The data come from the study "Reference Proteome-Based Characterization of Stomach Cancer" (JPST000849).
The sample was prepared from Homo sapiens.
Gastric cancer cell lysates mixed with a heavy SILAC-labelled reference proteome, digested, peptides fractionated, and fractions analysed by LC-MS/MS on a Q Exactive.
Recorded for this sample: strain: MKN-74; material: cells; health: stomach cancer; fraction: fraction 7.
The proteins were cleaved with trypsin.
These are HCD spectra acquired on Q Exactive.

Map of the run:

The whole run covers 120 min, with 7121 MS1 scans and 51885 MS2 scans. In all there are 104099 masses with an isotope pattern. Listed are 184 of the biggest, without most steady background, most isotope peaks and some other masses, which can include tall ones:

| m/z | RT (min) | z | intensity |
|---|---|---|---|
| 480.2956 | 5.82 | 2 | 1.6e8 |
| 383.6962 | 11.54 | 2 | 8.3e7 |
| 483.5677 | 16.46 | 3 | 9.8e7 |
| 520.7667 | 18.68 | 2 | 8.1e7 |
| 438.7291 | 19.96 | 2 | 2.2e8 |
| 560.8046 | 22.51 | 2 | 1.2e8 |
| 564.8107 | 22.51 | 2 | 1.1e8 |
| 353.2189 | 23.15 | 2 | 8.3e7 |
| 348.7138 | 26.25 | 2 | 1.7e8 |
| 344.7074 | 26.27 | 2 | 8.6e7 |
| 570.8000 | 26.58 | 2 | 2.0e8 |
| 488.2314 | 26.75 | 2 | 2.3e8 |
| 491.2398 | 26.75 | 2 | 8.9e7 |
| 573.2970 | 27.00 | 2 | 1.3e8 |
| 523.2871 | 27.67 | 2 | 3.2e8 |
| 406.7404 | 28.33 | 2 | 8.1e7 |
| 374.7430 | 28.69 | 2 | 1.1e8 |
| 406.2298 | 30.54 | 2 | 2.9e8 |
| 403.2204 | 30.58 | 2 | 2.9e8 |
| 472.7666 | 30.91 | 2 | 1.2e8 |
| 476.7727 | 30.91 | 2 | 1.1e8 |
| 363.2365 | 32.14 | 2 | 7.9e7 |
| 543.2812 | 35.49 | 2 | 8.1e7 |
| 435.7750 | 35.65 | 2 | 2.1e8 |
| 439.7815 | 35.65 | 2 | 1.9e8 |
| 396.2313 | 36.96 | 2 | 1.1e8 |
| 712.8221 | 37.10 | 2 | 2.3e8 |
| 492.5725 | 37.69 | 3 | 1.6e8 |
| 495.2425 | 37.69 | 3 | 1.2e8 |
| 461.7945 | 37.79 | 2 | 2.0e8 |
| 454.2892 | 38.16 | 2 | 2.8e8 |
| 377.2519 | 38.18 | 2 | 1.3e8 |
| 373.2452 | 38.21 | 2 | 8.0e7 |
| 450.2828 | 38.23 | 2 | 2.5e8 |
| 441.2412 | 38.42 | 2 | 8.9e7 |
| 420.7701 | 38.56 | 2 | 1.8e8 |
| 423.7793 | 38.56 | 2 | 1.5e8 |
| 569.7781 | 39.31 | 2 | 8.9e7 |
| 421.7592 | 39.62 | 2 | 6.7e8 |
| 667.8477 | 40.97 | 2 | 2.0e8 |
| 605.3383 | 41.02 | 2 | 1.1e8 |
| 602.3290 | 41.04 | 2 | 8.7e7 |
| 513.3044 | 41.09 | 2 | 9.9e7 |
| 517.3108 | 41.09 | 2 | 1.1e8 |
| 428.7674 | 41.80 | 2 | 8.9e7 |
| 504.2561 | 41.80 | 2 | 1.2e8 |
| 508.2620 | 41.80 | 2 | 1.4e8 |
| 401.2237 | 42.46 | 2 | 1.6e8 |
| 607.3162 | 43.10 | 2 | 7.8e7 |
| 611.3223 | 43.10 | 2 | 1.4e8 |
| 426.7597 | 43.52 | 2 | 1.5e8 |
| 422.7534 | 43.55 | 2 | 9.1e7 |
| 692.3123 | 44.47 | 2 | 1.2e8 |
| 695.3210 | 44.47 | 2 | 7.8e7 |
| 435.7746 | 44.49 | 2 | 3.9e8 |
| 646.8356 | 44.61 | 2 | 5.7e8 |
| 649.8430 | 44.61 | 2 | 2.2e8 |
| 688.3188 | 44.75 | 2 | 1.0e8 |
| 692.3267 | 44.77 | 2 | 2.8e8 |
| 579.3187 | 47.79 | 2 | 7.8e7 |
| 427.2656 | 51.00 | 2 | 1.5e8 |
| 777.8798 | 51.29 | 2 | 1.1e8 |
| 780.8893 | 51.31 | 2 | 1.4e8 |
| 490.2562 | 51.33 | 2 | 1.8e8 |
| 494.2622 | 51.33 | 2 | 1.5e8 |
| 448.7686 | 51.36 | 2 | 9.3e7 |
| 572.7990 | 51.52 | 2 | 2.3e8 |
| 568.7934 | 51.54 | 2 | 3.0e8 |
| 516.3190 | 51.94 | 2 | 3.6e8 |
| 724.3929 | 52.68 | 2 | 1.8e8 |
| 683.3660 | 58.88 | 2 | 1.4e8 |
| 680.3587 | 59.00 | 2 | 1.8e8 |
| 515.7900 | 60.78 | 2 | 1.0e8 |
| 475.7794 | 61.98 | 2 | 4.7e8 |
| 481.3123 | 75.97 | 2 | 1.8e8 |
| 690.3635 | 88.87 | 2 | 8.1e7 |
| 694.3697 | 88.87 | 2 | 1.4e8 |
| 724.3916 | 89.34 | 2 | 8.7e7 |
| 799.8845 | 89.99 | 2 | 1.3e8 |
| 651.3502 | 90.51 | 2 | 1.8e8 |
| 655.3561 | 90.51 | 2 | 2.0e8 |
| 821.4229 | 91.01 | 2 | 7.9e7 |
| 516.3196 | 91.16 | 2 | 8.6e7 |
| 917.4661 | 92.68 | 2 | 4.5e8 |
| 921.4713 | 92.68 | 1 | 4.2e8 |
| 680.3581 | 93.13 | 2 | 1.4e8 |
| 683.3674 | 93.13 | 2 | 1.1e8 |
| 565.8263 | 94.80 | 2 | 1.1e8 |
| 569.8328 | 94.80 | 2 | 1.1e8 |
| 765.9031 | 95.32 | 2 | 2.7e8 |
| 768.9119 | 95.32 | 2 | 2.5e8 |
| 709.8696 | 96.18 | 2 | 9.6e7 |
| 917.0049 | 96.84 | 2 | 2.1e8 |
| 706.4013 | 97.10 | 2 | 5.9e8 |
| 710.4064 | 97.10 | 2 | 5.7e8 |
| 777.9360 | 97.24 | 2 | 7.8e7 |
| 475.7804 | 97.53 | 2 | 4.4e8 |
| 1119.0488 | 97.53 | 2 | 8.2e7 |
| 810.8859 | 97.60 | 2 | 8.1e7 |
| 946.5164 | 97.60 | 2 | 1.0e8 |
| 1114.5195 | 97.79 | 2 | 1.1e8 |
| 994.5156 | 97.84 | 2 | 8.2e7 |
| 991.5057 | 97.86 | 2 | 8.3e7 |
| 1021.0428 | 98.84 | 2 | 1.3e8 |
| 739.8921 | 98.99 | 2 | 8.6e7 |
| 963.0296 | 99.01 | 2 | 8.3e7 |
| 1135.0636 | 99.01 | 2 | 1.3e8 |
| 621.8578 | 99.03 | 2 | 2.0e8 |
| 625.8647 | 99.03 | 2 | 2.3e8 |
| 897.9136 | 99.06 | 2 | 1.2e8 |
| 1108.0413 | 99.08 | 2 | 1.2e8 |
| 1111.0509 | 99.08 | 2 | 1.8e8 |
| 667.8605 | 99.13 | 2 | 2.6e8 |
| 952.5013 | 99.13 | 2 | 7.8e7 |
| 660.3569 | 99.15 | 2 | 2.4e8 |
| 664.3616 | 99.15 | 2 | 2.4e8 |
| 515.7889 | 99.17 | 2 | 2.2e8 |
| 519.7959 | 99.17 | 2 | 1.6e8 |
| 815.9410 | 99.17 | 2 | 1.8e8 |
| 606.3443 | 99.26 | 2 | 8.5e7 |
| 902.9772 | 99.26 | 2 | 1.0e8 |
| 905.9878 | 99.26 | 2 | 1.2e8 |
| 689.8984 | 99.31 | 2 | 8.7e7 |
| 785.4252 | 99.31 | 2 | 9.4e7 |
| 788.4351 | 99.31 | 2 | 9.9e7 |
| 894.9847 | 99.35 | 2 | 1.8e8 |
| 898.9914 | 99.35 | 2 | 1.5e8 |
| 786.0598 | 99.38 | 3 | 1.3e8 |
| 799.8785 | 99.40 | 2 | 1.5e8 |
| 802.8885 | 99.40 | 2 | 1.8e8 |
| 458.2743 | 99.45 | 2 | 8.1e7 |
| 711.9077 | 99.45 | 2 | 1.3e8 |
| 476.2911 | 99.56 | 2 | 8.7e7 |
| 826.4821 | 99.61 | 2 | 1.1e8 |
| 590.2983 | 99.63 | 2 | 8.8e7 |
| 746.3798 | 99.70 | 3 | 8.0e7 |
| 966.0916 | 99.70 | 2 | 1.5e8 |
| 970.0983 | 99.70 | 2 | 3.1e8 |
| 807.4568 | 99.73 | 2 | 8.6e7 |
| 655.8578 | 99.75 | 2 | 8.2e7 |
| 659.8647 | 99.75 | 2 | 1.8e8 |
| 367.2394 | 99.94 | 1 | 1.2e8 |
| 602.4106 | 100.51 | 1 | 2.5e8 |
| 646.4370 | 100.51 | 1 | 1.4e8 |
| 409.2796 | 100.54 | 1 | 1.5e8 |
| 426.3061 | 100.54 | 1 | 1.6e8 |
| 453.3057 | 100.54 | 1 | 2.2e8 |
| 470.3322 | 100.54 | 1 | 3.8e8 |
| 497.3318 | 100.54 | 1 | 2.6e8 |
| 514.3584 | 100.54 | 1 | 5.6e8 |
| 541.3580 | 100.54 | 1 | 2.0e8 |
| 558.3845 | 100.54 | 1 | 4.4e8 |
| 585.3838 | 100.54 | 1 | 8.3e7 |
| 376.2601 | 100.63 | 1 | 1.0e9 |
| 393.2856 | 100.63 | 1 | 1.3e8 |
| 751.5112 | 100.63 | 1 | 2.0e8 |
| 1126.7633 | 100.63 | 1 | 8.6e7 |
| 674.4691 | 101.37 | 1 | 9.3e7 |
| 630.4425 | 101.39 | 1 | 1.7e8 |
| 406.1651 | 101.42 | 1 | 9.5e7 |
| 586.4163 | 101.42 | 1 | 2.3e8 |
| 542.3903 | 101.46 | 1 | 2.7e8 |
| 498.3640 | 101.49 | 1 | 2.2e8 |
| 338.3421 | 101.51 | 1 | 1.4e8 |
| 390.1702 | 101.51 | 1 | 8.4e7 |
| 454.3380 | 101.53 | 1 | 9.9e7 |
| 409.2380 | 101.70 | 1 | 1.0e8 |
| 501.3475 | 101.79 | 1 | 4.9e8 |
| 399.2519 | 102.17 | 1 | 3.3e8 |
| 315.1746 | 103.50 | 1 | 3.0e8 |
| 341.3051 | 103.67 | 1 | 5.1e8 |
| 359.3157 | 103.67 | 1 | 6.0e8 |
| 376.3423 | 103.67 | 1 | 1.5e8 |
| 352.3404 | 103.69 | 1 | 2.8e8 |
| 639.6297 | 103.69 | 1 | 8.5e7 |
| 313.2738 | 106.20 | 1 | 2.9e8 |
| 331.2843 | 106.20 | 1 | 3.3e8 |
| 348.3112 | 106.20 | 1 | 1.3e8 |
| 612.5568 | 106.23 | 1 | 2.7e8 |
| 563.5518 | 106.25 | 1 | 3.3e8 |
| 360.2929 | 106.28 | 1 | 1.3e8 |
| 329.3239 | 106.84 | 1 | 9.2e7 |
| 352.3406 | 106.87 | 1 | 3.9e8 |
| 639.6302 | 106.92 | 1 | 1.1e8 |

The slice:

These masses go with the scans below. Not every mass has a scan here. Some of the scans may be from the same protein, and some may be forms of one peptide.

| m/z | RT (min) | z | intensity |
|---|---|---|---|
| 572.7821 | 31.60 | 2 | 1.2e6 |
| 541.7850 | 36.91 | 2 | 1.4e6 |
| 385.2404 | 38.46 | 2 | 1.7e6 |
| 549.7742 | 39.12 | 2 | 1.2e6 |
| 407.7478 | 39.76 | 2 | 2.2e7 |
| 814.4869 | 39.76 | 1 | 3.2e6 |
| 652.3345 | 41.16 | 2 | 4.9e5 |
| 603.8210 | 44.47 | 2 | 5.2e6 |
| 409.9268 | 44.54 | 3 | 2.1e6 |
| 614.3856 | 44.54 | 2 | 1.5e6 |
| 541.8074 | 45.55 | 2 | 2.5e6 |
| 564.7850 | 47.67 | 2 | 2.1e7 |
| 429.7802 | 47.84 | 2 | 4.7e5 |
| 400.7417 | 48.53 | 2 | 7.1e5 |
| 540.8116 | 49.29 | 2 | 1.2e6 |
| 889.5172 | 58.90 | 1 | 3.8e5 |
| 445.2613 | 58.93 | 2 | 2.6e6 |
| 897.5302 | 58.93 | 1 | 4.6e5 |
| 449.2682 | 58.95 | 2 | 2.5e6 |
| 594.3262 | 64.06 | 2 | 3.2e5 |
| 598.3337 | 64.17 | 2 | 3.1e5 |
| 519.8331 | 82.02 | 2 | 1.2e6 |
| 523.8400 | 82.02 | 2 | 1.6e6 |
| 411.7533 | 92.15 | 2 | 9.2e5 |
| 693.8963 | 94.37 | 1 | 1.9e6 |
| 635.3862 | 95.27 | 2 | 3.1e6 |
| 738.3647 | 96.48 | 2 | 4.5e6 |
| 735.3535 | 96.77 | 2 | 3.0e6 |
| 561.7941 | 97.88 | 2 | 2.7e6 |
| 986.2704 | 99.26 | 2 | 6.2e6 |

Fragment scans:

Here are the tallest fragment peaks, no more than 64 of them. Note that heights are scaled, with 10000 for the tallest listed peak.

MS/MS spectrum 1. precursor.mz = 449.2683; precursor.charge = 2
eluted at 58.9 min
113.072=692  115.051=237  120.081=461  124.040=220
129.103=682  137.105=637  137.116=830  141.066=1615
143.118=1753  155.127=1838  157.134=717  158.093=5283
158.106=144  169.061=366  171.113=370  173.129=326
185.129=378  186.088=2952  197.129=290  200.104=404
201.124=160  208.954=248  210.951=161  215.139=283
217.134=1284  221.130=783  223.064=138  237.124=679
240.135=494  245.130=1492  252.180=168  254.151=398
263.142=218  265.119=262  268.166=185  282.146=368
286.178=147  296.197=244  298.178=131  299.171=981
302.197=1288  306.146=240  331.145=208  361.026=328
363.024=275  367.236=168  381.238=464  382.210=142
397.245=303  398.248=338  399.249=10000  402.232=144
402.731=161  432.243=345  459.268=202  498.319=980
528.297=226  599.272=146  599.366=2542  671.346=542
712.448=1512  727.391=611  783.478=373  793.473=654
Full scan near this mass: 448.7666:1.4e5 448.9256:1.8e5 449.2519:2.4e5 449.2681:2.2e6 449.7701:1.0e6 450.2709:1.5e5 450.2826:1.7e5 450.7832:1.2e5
Labelled peaks: y1 155.127 | y2 302.197 | y3 399.249 | y4 498.319 | y5 599.366 | y6 712.448 | b2 186.088 | b3 299.171 | y1-18 137.116 | y3-18 381.238 | b2-17 169.061 | b3-17 282.146 | b4-18 382.210 | a2 158.093 | int(AI-28) 157.134 | int(TV-28) 173.129 | int(AI) 185.129 | int(VP) 197.129 | int(TV) 201.124 | int(IT) 215.139 | int(PF-28) 217.134 | int(PF) 245.130 | int(AIT-18) 268.166 | int(AIT) 286.178 | int(TVP) 298.178 | imm F 120.081
Hits:
- NAITVPFK[+8.0142], 99%
Protein: Transcriptional regulator protein Pur-beta (PURB, Q96QR8)

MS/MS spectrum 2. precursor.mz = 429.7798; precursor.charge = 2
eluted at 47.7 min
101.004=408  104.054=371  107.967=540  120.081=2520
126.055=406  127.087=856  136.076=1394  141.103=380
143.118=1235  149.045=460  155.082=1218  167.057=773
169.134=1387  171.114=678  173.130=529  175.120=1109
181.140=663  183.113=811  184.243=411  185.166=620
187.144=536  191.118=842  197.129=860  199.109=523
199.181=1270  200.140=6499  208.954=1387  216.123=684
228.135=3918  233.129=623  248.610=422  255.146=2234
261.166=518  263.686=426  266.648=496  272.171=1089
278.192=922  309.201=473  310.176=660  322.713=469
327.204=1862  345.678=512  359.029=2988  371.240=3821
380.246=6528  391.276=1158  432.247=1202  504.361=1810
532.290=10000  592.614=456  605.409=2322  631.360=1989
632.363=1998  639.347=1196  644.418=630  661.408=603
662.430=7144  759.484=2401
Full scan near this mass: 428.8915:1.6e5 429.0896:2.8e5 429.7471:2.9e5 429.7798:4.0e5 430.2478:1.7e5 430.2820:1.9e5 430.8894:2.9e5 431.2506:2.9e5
Labelled peaks: y1 181.140 | y2 278.192 | y3 391.276 | y4 504.361 | y5 605.409 | y6 662.430 | y7 759.484 | y7(2+) 380.246 | b2 197.129 | y2-17 261.166 | y6-18 644.418 | y6-18(2+) 322.713 | y7-18(2+) 371.240 | a2 169.134
Hits:
- VPGTLLPR[+6.0201], 99%
Protein: Axin interactor, dorsalization-associated protein (AIDA, Q96BJ3)

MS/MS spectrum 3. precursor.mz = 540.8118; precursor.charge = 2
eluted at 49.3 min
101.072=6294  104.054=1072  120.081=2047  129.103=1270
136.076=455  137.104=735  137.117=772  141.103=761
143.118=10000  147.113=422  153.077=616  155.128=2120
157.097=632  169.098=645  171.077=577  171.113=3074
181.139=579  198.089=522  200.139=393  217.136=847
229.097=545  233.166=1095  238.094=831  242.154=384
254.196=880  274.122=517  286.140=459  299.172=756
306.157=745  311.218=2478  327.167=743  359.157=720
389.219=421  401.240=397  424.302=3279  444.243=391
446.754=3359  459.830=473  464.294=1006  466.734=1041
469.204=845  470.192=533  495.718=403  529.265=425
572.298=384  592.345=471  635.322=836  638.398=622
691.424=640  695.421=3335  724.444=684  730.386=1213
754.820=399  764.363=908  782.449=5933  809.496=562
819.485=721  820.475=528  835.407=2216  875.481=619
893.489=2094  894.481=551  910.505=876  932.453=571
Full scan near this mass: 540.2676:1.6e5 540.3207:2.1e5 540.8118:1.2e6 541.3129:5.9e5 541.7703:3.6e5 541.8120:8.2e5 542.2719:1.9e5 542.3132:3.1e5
Labelled peaks: y1 155.128 | y2 254.196 | y3 311.218 | y4 424.302 | y6 638.398 | y7 695.421 | y8 782.449 | y9 910.505 | b2 171.113 | b3 299.172 | y1-18 137.117 | y9-17 893.489 | y9-18(2+) 446.754 | a2 143.118 | int(GV-28) 129.103 | int(GV) 157.097 | int(DIG) 286.140 | int(SGVD) 359.157 | imm Q 101.072
Hits:
- GLQSGVDIGVK[+8.0142], 99%
Protein: Calponin-2 (CNN2, Q99439)

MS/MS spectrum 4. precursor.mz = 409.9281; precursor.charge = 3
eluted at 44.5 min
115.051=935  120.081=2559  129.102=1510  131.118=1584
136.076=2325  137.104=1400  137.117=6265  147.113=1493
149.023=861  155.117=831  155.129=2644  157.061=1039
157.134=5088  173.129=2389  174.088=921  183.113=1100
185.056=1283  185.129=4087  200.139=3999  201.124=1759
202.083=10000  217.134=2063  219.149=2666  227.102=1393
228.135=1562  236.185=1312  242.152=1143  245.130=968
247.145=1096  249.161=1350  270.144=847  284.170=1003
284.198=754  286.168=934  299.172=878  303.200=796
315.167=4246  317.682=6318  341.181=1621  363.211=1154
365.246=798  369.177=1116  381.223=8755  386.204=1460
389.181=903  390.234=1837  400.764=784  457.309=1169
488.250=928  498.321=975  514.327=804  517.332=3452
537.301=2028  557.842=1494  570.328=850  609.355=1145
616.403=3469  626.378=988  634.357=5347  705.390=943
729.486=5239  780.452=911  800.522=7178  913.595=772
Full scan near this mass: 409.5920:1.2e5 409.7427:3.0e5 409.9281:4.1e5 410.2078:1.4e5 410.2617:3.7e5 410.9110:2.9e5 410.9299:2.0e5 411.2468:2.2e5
Labelled peaks: y1 155.129 | y2 284.170 | y3 381.223 | y4 517.332 | y5 616.403 | y6 729.486 | y6(2+) 365.246 | y7 800.522 | y7(2+) 400.764 | y8(2+) 457.309 | y9(2+) 514.327 | y10(2+) 557.842 | b2 201.124 | b3 315.167 | y1-18 137.117 | y3-18 363.211 | b2-18 183.113 | a2 173.129 | int(ALV) 284.198 | int(NLA) 299.172 | int(SNLA) 386.204
Hits:
- LSNLALVK[+8.0142]PEK[+8.0142], 99%
Protein: Programmed cell death protein 5 (PDCD5, O14737)

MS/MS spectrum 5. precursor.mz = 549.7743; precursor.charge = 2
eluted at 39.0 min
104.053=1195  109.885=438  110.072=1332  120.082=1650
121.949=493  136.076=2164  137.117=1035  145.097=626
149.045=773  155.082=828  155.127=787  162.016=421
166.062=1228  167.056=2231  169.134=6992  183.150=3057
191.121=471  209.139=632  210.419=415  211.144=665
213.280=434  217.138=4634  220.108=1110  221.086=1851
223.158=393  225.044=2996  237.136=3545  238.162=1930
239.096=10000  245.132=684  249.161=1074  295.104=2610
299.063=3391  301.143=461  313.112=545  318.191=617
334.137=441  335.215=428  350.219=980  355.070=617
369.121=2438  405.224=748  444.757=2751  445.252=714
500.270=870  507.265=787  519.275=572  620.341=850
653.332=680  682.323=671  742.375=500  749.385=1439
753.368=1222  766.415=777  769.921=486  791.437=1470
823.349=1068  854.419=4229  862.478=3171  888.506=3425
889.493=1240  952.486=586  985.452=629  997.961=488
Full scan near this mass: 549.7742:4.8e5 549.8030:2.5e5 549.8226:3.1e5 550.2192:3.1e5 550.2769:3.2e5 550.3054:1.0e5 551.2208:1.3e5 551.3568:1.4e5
Labelled peaks: y1 155.127 | y2 318.191 | y3 405.224 | y4 519.275 | y5 682.323 | y6 753.368 | y7 854.419 | y8 985.452 | b2 245.132 | y1-18 137.117 | a2 217.138 | imm M 104.053 | imm Y 136.076
Hits:
- LMTAYNSYK[+8.0142], 99%
Protein: Protein sel-1 homolog 1 (SEL1L, Q9UBV2)

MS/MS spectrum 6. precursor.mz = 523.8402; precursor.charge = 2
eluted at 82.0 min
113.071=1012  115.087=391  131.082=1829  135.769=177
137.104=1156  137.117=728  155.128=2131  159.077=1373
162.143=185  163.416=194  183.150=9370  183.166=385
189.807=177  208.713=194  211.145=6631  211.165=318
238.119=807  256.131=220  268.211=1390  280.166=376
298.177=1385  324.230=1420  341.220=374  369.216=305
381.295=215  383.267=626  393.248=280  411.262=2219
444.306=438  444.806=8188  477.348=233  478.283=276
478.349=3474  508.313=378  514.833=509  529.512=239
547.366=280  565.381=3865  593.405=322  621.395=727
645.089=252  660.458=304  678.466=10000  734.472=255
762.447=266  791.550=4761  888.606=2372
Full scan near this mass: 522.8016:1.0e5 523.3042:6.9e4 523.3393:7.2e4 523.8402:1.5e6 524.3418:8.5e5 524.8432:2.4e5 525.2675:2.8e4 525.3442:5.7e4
Labelled peaks: y1 155.128 | y2 268.211 | y3 381.295 | y4 478.349 | y5 565.381 | y6 678.466 | y7 791.550 | y8 888.606 | y8(2+) 444.806 | b2 159.077 | b3 256.131 | b4 369.216 | y1-18 137.117 | y5-18 547.366 | y6-18 660.458 | b3-18 238.119 | a2 131.082 | a4 341.220 | prec-18(2+) 514.833 | int(PL-28) 183.150 | int(PL) 211.145 | int(ISP-18) 280.166 | int(ISP) 298.177 | int(PLI) 324.230 | int(PLIS) 411.262 | int(PLISP) 508.313 | int(PLISPL) 621.395
Hits:
- GTPLISPLIK[+8.0142], 99%
Protein: Fatty acid synthase (FASN, P49327)

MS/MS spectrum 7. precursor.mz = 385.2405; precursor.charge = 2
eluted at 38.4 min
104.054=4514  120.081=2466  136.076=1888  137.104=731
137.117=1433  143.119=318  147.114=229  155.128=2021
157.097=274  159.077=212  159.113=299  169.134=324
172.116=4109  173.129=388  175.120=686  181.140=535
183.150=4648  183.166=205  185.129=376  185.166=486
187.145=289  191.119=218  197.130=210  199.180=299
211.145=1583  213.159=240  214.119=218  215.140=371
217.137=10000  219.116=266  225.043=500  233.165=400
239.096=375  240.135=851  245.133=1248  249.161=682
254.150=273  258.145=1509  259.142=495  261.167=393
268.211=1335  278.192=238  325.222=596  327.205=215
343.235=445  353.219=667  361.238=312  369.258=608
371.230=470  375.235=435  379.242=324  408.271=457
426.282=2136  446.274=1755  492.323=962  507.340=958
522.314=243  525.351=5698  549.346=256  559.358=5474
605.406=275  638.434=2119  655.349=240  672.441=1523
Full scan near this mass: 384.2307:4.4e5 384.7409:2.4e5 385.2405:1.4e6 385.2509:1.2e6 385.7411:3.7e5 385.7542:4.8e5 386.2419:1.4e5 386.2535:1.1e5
Labelled peaks: y1 155.128 | y2 268.211 | y3 369.258 | y4 426.282 | y5 525.351 | y6 638.434 | b2 245.133 | y1-18 137.117 | y4-18 408.271 | y5-18 507.340 | a2 217.137 | int(VG) 157.097 | int(GT) 159.077 | int(IV-28) 185.166 | int(TL-28) 187.145 | int(TL-18) 197.130 | int(IV) 213.159 | int(TL) 215.140 | int(VGT-18) 240.135 | int(VGT) 258.145 | int(IVGT) 371.230 | imm M 104.054
Hits:
- MIVGTLK[+8.0142], 99%
Protein: U6 snRNA-associated Sm-like protein LSm8 (LSM8, O95777)

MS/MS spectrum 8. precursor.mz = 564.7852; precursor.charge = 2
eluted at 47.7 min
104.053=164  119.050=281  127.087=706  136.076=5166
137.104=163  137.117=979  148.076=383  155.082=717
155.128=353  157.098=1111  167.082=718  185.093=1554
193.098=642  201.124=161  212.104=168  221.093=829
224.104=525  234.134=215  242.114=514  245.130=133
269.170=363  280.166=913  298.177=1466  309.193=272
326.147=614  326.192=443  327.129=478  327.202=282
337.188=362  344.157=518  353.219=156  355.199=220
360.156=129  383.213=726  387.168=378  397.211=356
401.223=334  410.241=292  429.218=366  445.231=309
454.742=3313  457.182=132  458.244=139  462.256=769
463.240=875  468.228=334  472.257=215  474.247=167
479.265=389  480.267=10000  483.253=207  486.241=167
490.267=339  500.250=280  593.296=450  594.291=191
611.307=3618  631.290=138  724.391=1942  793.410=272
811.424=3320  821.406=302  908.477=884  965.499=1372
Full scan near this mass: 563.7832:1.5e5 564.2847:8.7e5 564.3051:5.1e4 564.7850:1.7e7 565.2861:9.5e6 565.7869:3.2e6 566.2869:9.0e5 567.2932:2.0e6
Labelled peaks: y1 155.128 | y2 269.170 | y3 326.192 | y4 383.213 | y5 480.267 | y6 611.307 | y7 724.391 | y8 811.424 | y9 908.477 | y9(2+) 454.742 | y10 965.499 | y10(2+) 483.253 | b2 221.093 | y1-18 137.117 | y5-17 463.240 | y8-18 793.410 | y8-18(2+) 397.211 | y10-18(2+) 474.247 | b4-18 387.168 | b5-18 500.250 | b6-18 631.290 | a2 193.098 | int(GP-28) 127.087 | int(GP) 155.082 | int(PS-28) 157.098 | int(PS-18) 167.082 | int(PS) 185.093 | int(SL) 201.124 | int(PGG) 212.104 | int(GPS-18) 224.104 | int(GPS) 242.114 | int(LM) 245.130 | int(PSL-18) 280.166 | int(PSL) 298.177 | int(PGGN) 326.147 | int(GPSL) 355.199 | int(PSLM) 429.218 | imm M 104.053 | imm Y 136.076
Hits:
- YGPSLMPGGNK[+8.0142], 99%
Protein: 6-phosphogluconate dehydrogenase, decarboxylating (PGD, P52209)

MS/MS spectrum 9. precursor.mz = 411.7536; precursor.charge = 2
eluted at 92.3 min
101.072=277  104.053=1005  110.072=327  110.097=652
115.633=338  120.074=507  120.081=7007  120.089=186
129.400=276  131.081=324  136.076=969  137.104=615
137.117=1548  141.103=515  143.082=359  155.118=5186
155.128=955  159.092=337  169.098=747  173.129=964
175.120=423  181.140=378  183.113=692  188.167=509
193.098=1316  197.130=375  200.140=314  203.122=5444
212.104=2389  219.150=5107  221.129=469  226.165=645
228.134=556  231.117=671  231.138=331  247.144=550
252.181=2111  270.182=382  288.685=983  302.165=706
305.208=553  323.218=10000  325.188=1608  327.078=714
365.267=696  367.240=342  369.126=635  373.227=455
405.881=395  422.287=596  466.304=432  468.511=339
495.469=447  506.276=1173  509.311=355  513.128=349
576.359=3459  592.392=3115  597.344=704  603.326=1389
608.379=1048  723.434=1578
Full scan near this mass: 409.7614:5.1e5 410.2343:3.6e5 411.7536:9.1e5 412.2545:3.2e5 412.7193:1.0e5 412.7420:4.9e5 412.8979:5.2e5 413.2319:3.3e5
Labelled peaks: y1 155.128 | y2 226.165 | y3 323.218 | y4 422.287 | y6 592.392 | y7 723.434 | b2 231.117 | b6 597.344 | y1-18 137.117 | y3-18 305.208 | a2 203.122 | int(GLV) 270.182 | imm M 104.053
Hits:
- VMGLVPAK[+8.0142], 99%
Protein: Fatty acid synthase (FASN, P49327)

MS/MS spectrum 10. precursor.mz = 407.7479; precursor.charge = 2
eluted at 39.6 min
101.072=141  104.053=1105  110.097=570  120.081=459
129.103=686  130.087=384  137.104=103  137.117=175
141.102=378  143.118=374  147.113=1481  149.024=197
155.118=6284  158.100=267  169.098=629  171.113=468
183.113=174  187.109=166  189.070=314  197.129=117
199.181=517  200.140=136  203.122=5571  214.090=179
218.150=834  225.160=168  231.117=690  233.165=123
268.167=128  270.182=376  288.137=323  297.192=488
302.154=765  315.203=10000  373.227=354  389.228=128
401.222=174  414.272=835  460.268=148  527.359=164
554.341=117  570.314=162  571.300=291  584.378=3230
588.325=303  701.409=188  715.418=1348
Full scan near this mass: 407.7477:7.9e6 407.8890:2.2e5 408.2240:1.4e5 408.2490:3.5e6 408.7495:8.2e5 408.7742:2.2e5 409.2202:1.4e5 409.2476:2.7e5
Relative to scan 9, this peptide measures about 8.01 Da lighter. Recurring here: scan 9's b2. Moved by the same mass: scan 9's y1 to 147.113, y2 to 218.150, y3 to 315.203, y4 to 414.272, y6 to 584.378.
Labelled peaks: y1 147.113 | y2 218.150 | y3 315.203 | y4 414.272 | y5 527.359 | y6 584.378 | y7 715.418 | b2 231.117 | b3 288.137 | b4 401.222 | y1-18 129.103 | y1-17 130.087 | y2-18 200.140 | y3-18 297.192 | a2 203.122 | a4 373.227 | int(PA-28) 141.102 | int(GL-28) 143.118 | int(PA) 169.098 | int(GL) 171.113 | int(MG) 189.070 | int(VP) 197.129 | int(VPA) 268.167 | int(GLV) 270.182 | int(MGL) 302.154 | imm M 104.053
Hits:
- VMGLVPAK, 99%
Protein: Fatty acid synthase (FASN, P49327)

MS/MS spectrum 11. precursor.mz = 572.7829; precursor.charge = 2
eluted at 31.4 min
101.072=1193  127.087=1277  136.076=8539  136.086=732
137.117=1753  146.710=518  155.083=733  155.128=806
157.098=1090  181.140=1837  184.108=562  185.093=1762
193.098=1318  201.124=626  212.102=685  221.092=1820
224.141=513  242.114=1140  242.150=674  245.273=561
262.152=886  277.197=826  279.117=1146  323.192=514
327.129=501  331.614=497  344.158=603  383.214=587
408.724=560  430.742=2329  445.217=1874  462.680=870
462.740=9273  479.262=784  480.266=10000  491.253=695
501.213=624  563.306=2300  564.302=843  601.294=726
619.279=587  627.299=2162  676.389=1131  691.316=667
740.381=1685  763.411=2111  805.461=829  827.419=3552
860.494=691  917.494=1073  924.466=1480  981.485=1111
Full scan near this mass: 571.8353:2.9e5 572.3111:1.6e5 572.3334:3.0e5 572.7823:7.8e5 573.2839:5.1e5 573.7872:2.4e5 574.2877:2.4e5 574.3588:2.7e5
Compared with scan 8, the neutral mass is about 16.00 Da heavier. Shared peaks include scan 8's b2, y1, y4 and y5. Shifted by that mass, divided by the ion's charge: that scan's y6 to 627.299, y7 to 740.381, y8 to 827.419, y9 to 924.466, y9(2+) to 462.740.
Labelled peaks: y1 155.128 | y4 383.214 | y5 480.266 | y6 627.299 | y7 740.381 | y8 827.419 | y9 924.466 | y9(2+) 462.740 | y10 981.485 | y10(2+) 491.253 | b2 221.092 | y1-18 137.117 | y6-64 563.306 | y7-64 676.389 | y9-64(2+) 430.742 | y10-64 917.494 | b6-64 601.294 | a2 193.098 | int(GP-28) 127.087 | int(GP) 155.083 | int(PS-28) 157.098 | int(PS) 185.093 | int(SL) 201.124 | int(PGG) 212.102 | int(GPS) 242.114 | imm Y 136.076
Hits:
- YGPSLM[+15.9949]PGGNK[+8.0142], 99%
Protein: 6-phosphogluconate dehydrogenase, decarboxylating (PGD, P52209)

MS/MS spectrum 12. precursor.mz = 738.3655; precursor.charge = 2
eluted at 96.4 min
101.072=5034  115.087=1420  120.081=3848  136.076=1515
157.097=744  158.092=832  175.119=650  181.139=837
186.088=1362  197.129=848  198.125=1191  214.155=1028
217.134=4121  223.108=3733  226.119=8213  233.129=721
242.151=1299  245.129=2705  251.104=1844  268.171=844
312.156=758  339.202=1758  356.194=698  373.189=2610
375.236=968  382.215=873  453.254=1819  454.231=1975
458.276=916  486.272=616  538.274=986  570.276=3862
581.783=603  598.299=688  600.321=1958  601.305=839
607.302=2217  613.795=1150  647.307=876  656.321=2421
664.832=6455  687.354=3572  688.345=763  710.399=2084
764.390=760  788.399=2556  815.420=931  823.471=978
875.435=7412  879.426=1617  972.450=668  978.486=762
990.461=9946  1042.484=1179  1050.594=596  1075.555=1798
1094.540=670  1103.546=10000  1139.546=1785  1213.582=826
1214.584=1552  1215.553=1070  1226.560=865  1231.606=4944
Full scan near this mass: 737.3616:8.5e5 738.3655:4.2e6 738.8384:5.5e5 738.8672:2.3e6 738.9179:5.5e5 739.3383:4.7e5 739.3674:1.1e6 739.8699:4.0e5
Labelled peaks: y1 181.139 | y2 268.171 | y3 382.215 | y4 453.254 | y5 600.321 | y6 687.354 | y7 788.399 | y8 875.435 | y9 990.461 | y10 1103.546 | y11 1231.606 | y12(2+) 664.832 | b2 245.129 | b3 373.189 | b4 486.272 | b5 601.305 | y9-18 972.450 | y11-17 1214.584 | y11-18(2+) 607.302 | y12-17(2+) 656.321 | a2 217.134 | a4 458.276 | int(AN-28) 158.092 | int(AN) 186.088 | int(PQ-28) 198.125 | int(QL-28) 214.155 | int(PQ) 226.119 | int(QL) 242.151 | int(PQL) 339.202 | int(PQLD) 454.231 | imm Q 101.072 | imm F 120.081
Hits:
- FPQLDSTSFANSR[+6.0201], 99%
Protein: Fatty acid synthase (FASN, P49327)

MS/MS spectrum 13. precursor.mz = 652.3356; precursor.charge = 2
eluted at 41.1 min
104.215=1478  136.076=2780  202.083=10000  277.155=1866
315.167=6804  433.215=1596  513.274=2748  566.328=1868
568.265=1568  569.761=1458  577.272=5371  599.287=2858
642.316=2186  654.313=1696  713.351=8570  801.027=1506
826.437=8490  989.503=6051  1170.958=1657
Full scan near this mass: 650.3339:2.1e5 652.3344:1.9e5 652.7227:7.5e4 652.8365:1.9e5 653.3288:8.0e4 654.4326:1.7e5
Labelled peaks: y5 513.274 | y6 642.316 | y7 713.351 | y8 826.437 | y9 989.503 | b2 202.083 | b3 315.167 | int(LY) 277.155 | imm Y 136.076
Hits:
- SNLYIAESTSGR[+6.0201], 99%
Protein: Large ribosomal subunit protein uL22m (MRPL22, Q9NWU5)

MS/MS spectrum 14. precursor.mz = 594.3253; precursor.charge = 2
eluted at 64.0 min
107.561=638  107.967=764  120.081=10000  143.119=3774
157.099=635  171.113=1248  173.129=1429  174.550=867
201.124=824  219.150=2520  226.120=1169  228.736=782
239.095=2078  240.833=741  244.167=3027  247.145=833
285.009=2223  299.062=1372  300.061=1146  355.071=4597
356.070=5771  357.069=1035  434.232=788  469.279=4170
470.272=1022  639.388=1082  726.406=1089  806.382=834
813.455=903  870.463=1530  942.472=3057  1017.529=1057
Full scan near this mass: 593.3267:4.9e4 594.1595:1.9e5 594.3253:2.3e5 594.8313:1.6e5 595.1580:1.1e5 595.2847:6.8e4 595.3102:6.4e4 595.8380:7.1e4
Labelled peaks: y2 244.167 | y4 469.279 | y6 639.388 | y7 726.406 | y8 813.455 | y9 870.463 | y10 1017.529 | b2 171.113 | a2 143.119 | int(PQ) 226.120 | imm F 120.081
Hits:
- GIFGSSAVPQPK, 99%
Protein: Lysine-specific histone demethylase 1A (KDM1A, O60341)

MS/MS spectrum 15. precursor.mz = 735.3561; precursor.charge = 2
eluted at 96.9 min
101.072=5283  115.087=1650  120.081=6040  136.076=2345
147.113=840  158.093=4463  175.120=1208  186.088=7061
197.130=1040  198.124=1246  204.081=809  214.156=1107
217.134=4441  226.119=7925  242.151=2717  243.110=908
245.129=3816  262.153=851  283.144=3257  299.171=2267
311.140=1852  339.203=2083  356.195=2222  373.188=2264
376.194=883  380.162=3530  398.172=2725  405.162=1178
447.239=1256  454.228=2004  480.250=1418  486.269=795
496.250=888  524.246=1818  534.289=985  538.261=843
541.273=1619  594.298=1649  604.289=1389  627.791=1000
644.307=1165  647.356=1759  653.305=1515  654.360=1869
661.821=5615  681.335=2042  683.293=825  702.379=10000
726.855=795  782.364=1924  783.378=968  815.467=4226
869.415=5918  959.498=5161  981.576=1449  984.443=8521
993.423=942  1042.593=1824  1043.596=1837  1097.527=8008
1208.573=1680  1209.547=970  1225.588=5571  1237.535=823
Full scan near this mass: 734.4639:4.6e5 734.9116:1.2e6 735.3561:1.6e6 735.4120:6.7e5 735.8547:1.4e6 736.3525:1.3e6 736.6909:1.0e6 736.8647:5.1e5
Relative to scan 12, the neutral mass is about 6.02 Da lighter. Shared peaks include scan 12's b2, b3 and b4. Moved by the same mass: that scan's y1 to 175.120, y2 to 262.153, y3 to 376.194, y4 to 447.239, y5 to 594.298.
Labelled peaks: y1 175.120 | y2 262.153 | y3 376.194 | y4 447.239 | y5 594.298 | y6 681.335 | y8 869.415 | y9 984.443 | y10 1097.527 | y11 1225.588 | y12(2+) 661.821 | b2 245.129 | b3 373.188 | b4 486.269 | b11 1208.573 | y1-17 158.093 | y11-18(2+) 604.289 | y12-17(2+) 653.305 | a2 217.134 | prec-17(2+) 726.855 | int(AN) 186.088 | int(PQ-28) 198.124 | int(QL-28) 214.156 | int(PQ) 226.119 | int(QL) 242.151 | int(PQL) 339.203 | int(PQLD) 454.228 | imm Q 101.072 | imm F 120.081
Hits:
- FPQLDSTSFANSR, 99%
Protein: Fatty acid synthase (FASN, P49327)

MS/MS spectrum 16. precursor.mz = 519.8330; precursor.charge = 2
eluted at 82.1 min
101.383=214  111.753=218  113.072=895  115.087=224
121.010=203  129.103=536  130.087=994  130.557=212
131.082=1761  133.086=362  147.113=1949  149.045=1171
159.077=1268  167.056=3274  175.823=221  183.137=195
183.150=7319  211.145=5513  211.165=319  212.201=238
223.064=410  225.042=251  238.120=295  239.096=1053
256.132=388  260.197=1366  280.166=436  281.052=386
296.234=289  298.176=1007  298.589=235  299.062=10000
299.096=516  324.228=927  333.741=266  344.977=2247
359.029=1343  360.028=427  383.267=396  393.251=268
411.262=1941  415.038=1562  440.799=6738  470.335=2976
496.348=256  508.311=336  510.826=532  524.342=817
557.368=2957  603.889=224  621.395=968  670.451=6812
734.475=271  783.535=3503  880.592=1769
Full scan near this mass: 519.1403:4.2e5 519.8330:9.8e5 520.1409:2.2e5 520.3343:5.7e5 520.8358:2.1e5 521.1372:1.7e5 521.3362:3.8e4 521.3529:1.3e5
Against scan 6, this peptide measures about 8.01 Da lighter. The peaks in common include that scan's b2 and b3. Shifted by that mass: scan 6's y1 to 147.113, y2 to 260.197, y4 to 470.335, y5 to 557.368, y6 to 670.451.
Labelled peaks: y1 147.113 | y2 260.197 | y4 470.335 | y5 557.368 | y6 670.451 | y7 783.535 | y8 880.592 | y8(2+) 440.799 | b2 159.077 | b3 256.132 | y1-18 129.103 | y1-17 130.087 | y7-18(2+) 383.267 | b3-18 238.120 | a2 131.082 | prec-18(2+) 510.826 | int(PL-28) 183.150 | int(PL) 211.145 | int(ISP-18) 280.166 | int(ISP) 298.176 | int(PLI) 324.228 | int(PLIS) 411.262 | int(PLISP) 508.311 | int(PLISPL) 621.395
Hits:
- GTPLISPLIK, 99%
Protein: Fatty acid synthase (FASN, P49327)

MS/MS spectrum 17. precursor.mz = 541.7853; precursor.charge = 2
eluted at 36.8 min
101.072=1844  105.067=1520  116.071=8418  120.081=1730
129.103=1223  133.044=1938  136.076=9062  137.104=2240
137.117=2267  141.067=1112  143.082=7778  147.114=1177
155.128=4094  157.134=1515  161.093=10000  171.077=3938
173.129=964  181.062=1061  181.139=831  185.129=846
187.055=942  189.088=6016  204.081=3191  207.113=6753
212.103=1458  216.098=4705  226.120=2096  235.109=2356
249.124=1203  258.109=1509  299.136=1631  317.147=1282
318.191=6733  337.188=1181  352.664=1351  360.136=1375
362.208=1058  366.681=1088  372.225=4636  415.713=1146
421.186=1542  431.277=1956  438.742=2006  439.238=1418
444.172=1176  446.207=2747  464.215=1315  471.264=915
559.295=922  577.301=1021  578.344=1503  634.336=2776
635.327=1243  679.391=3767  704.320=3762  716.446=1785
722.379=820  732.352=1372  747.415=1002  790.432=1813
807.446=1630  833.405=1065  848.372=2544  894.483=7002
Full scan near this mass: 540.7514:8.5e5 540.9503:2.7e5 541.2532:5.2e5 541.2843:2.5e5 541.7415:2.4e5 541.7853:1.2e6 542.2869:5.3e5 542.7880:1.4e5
Labelled peaks: y1 155.128 | y2 318.191 | y3 431.277 | y4 578.344 | y5 679.391 | y6 807.446 | y7 894.483 | b2 189.088 | y1-18 137.117 | y6-17 790.432 | y7-18(2+) 438.742 | b2-18 171.077 | b3-18 258.109 | a2 161.093 | int(TSQ-18) 299.136 | int(TSQ) 317.147 | int(TFI) 362.208 | int(SQTF) 464.215 | imm Q 101.072 | imm F 120.081 | imm Y 136.076
Hits:
- STSQTFIYK[+8.0142], 99%
Protein: Lysine-specific histone demethylase 1A (KDM1A, O60341)

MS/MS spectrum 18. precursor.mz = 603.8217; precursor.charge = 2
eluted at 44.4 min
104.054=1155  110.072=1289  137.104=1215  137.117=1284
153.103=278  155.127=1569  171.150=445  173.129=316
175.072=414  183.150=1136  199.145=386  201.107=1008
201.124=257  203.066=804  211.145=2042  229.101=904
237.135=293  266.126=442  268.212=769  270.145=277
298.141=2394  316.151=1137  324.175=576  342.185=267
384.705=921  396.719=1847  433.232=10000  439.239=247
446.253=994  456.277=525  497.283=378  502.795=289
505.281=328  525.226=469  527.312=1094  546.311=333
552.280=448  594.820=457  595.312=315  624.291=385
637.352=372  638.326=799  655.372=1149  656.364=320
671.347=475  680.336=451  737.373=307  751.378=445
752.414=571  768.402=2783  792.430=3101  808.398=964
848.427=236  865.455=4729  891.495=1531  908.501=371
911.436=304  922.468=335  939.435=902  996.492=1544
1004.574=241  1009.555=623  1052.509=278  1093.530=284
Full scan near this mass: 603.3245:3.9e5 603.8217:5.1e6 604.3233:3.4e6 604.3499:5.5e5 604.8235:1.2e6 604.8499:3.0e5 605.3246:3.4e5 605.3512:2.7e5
Labelled peaks: y4 497.283 | y6 671.347 | y7 768.402 | y7(2+) 384.705 | y8 865.455 | y8(2+) 433.232 | y9 996.492 | b2 211.145 | b3 342.185 | b4 439.239 | y7-17 751.378 | y8-17 848.427 | b3-18 324.175 | a2 183.150 | prec-18(2+) 594.820 | prec-17(2+) 595.312 | int(SS) 175.072 | int(PM-28) 201.107 | int(PM) 229.101 | imm M 104.054
Hits:
- IPMPPSSPQPR, 99%
Protein: RelA-associated inhibitor (PPP1R13L, Q8WUF5)

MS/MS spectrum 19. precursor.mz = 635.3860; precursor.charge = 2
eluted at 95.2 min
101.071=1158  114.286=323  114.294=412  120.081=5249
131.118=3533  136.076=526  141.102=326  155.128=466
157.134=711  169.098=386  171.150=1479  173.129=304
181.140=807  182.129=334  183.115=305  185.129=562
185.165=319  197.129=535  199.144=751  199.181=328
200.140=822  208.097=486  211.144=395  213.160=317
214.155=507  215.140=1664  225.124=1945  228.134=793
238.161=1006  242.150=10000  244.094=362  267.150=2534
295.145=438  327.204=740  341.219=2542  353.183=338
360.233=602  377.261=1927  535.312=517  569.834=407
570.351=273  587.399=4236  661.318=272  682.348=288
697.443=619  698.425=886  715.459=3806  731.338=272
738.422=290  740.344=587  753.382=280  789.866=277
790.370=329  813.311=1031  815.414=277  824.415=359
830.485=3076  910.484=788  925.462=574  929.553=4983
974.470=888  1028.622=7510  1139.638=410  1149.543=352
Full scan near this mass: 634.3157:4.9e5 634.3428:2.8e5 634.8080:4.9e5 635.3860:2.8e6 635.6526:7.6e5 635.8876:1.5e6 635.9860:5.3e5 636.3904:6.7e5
Labelled peaks: y1 181.140 | y3 377.261 | y5 587.399 | y6 715.459 | y7 830.485 | y8 929.553 | y9 1028.622 | b2 242.150 | b3 341.219 | y3-17 360.233 | y6-17 698.425 | y10-18(2+) 569.834 | b2-17 225.124 | a2 214.155 | int(VV-28) 171.150 | int(PV) 197.129 | int(VV) 199.144 | int(QV-28) 200.140 | int(PL) 211.144 | int(QV) 228.134 | int(DQ) 244.094 | int(QVV) 327.204 | imm Q 101.071
Hits:
- LQVVDQPLPVR[+6.0201], 99%
Protein: Fatty acid synthase (FASN, P49327)

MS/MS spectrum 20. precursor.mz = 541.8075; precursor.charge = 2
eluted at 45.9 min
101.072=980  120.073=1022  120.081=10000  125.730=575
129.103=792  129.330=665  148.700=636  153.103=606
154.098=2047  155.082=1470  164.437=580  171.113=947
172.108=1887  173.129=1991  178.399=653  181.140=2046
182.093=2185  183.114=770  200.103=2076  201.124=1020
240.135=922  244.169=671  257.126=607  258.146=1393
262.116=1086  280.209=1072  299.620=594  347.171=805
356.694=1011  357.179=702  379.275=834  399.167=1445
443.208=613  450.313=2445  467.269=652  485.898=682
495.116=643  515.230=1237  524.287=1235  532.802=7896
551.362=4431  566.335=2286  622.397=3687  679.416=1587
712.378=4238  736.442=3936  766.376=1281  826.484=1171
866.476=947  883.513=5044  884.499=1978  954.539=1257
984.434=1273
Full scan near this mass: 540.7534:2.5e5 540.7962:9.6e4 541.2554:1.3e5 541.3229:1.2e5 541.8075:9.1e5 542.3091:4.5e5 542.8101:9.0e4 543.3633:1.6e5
Labelled peaks: y1 181.140 | y2 280.209 | y3 379.275 | y4 450.313 | y5 551.362 | y6 622.397 | y7 736.442 | y8 883.513 | y9 954.539 | b2 200.103 | b3 347.171 | y8-17 866.476 | b2-18 182.093 | b4-18 443.208 | b5-17 515.230 | a1 101.072 | a2 172.108 | prec-18(2+) 532.802 | int(AV) 171.113 | int(FN) 262.116 | imm F 120.081
Hits:
- QAFNATAVVR[+6.0201], 99%
Protein: Calcium/calmodulin-dependent protein kinase type 1 (CAMK1, Q14012) (or a close relative)

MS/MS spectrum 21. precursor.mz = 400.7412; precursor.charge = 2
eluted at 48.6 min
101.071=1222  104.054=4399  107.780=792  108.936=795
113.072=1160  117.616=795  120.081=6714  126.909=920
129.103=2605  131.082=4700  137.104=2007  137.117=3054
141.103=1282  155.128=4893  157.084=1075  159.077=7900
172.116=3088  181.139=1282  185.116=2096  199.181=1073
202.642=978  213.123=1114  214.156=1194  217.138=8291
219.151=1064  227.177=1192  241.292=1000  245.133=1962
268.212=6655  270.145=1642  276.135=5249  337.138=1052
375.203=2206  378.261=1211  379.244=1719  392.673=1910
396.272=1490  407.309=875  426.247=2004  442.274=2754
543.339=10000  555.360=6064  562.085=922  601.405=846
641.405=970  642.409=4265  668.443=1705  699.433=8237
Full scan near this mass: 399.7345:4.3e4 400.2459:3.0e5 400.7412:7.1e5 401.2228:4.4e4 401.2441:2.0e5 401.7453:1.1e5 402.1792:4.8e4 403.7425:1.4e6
Labelled peaks: y1 155.128 | y2 268.212 | y3 396.272 | y4 543.339 | y5 642.409 | y6 699.433 | b2 159.077 | y1-18 137.117 | y3-18 378.261 | y3-17 379.244 | a2 131.082 | int(FQ) 276.135 | int(VFQ) 375.203 | imm Q 101.071 | imm F 120.081
Hits:
- TGVFQLK[+8.0142], 99%
Protein: Leucine-rich repeat-containing protein 57 (LRRC57, Q8N9N7)

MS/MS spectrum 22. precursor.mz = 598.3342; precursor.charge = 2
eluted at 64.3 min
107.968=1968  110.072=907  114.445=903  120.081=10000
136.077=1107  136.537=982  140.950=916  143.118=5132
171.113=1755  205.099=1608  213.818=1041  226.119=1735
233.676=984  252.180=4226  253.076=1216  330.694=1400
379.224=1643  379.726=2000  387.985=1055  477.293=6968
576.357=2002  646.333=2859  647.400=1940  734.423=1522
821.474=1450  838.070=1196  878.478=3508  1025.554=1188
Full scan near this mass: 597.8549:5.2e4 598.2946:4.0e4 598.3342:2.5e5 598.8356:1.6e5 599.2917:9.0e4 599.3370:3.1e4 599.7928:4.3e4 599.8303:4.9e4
Against scan 14, the neutral mass is about 8.02 Da heavier. The peaks in common include scan 14's b2. Moved by the same mass: scan 14's y2 to 252.180, y4 to 477.293, y6 to 647.400, y7 to 734.423, y8 to 821.474.
Labelled peaks: y2 252.180 | y4 477.293 | y5 576.357 | y6 647.400 | y7 734.423 | y8 821.474 | y9 878.478 | y10 1025.554 | b2 171.113 | a2 143.118 | int(FG) 205.099 | int(PQ) 226.119 | imm F 120.081
Hits:
- GIFGSSAVPQPK[+8.0142], 99%
Protein: Lysine-specific histone demethylase 1A (KDM1A, O60341)

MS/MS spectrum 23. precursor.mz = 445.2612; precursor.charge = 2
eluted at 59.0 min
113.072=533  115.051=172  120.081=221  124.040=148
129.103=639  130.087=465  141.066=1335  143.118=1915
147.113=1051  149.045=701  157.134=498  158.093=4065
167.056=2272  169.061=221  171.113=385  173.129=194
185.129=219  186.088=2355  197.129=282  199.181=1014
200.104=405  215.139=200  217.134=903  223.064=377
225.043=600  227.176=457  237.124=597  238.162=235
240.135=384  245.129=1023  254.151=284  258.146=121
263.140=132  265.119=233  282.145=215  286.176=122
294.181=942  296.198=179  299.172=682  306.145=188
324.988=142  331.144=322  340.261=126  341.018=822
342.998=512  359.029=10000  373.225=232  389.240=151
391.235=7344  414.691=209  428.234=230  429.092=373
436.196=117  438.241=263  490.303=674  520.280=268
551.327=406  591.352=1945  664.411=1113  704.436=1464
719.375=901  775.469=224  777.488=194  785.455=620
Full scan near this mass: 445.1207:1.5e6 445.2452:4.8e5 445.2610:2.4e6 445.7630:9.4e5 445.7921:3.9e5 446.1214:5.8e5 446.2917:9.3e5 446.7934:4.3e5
Against scan 1, the neutral mass is about 8.01 Da lighter. Shared peaks include scan 1's b2 and b3. Moved by the same mass: scan 1's y1 to 147.113, y2 to 294.181, y3 to 391.235, y4 to 490.303, y5 to 591.352.
Labelled peaks: y1 147.113 | y2 294.181 | y3 391.235 | y4 490.303 | y5 591.352 | y6 704.436 | y7 775.469 | b2 186.088 | b3 299.172 | y1-18 129.103 | y1-17 130.087 | y3-18 373.225 | b2-17 169.061 | b3-17 282.145 | a2 158.093 | int(AIT) 286.176 | imm F 120.081
Hits:
- NAITVPFK, 99%
Protein: Transcriptional regulator protein Pur-beta (PURB, Q96QR8)

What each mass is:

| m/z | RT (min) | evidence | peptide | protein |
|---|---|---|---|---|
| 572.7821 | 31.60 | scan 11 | YGPSLM[+15.9949]PGGNK[+8.0142] | PGD |
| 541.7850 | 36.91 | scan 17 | STSQTFIYK[+8.0142] | KDM1A |
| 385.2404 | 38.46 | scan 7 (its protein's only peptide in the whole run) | MIVGTLK[+8.0142] | LSM8 (rests on one peptide) |
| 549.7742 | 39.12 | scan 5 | LMTAYNSYK[+8.0142] | SEL1L |
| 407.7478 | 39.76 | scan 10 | VMGLVPAK | FASN |
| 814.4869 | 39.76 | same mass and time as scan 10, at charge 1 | VMGLVPAK | FASN |
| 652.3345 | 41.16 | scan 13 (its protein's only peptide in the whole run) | SNLYIAESTSGR[+6.0201] | MRPL22 (rests on one peptide) |
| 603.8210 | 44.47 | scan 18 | IPMPPSSPQPR | PPP1R13L |
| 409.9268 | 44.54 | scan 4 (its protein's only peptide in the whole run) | LSNLALVK[+8.0142]PEK[+8.0142] | PDCD5 (rests on one peptide) |
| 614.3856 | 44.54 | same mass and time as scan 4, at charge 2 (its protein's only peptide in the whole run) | LSNLALVK[+8.0142]PEK[+8.0142] | PDCD5 (rests on one peptide) |
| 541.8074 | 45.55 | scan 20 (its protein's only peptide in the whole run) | QAFNATAVVR[+6.0201] | CAMK1 (or a close relative) (rests on one peptide) |
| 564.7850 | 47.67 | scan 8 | YGPSLMPGGNK[+8.0142] | PGD |
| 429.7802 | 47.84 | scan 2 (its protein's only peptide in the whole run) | VPGTLLPR[+6.0201] | AIDA (rests on one peptide) |
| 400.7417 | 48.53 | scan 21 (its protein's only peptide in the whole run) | TGVFQLK[+8.0142] | LRRC57 (rests on one peptide) |
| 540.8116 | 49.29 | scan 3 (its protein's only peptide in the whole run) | GLQSGVDIGVK[+8.0142] | CNN2 (rests on one peptide) |
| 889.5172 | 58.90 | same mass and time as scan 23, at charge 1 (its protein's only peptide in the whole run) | NAITVPFK | PURB (rests on one peptide) |
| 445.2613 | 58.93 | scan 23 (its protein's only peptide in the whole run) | NAITVPFK | PURB (rests on one peptide) |
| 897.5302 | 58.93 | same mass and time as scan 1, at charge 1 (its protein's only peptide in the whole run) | NAITVPFK[+8.0142] | PURB (rests on one peptide) |
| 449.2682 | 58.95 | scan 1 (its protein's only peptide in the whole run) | NAITVPFK[+8.0142] | PURB (rests on one peptide) |
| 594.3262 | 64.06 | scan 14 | GIFGSSAVPQPK | KDM1A |
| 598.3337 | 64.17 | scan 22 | GIFGSSAVPQPK[+8.0142] | KDM1A |
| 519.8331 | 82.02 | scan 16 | GTPLISPLIK | FASN |
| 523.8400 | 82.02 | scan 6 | GTPLISPLIK[+8.0142] | FASN |
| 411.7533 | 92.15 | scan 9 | VMGLVPAK[+8.0142] | FASN |
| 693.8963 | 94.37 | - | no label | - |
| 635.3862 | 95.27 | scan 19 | LQVVDQPLPVR[+6.0201] | FASN |
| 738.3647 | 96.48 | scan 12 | FPQLDSTSFANSR[+6.0201] | FASN |
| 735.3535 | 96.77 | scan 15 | FPQLDSTSFANSR | FASN |
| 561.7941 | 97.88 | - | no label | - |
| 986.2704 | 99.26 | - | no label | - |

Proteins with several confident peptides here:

- Scans 6, 9, 10, 12, 15, 16 and 19: 4 peptides of Fatty acid synthase (FASN, P49327). These scans cover residues 374-384, 826-835, 1613-1620 and 1712-1724 of its 2511 residues.
- Scans 14, 17 and 22: 2 peptides of Lysine-specific histone demethylase 1A (KDM1A, O60341). These scans cover residues 609-617 and 733-744 of its 852 residues.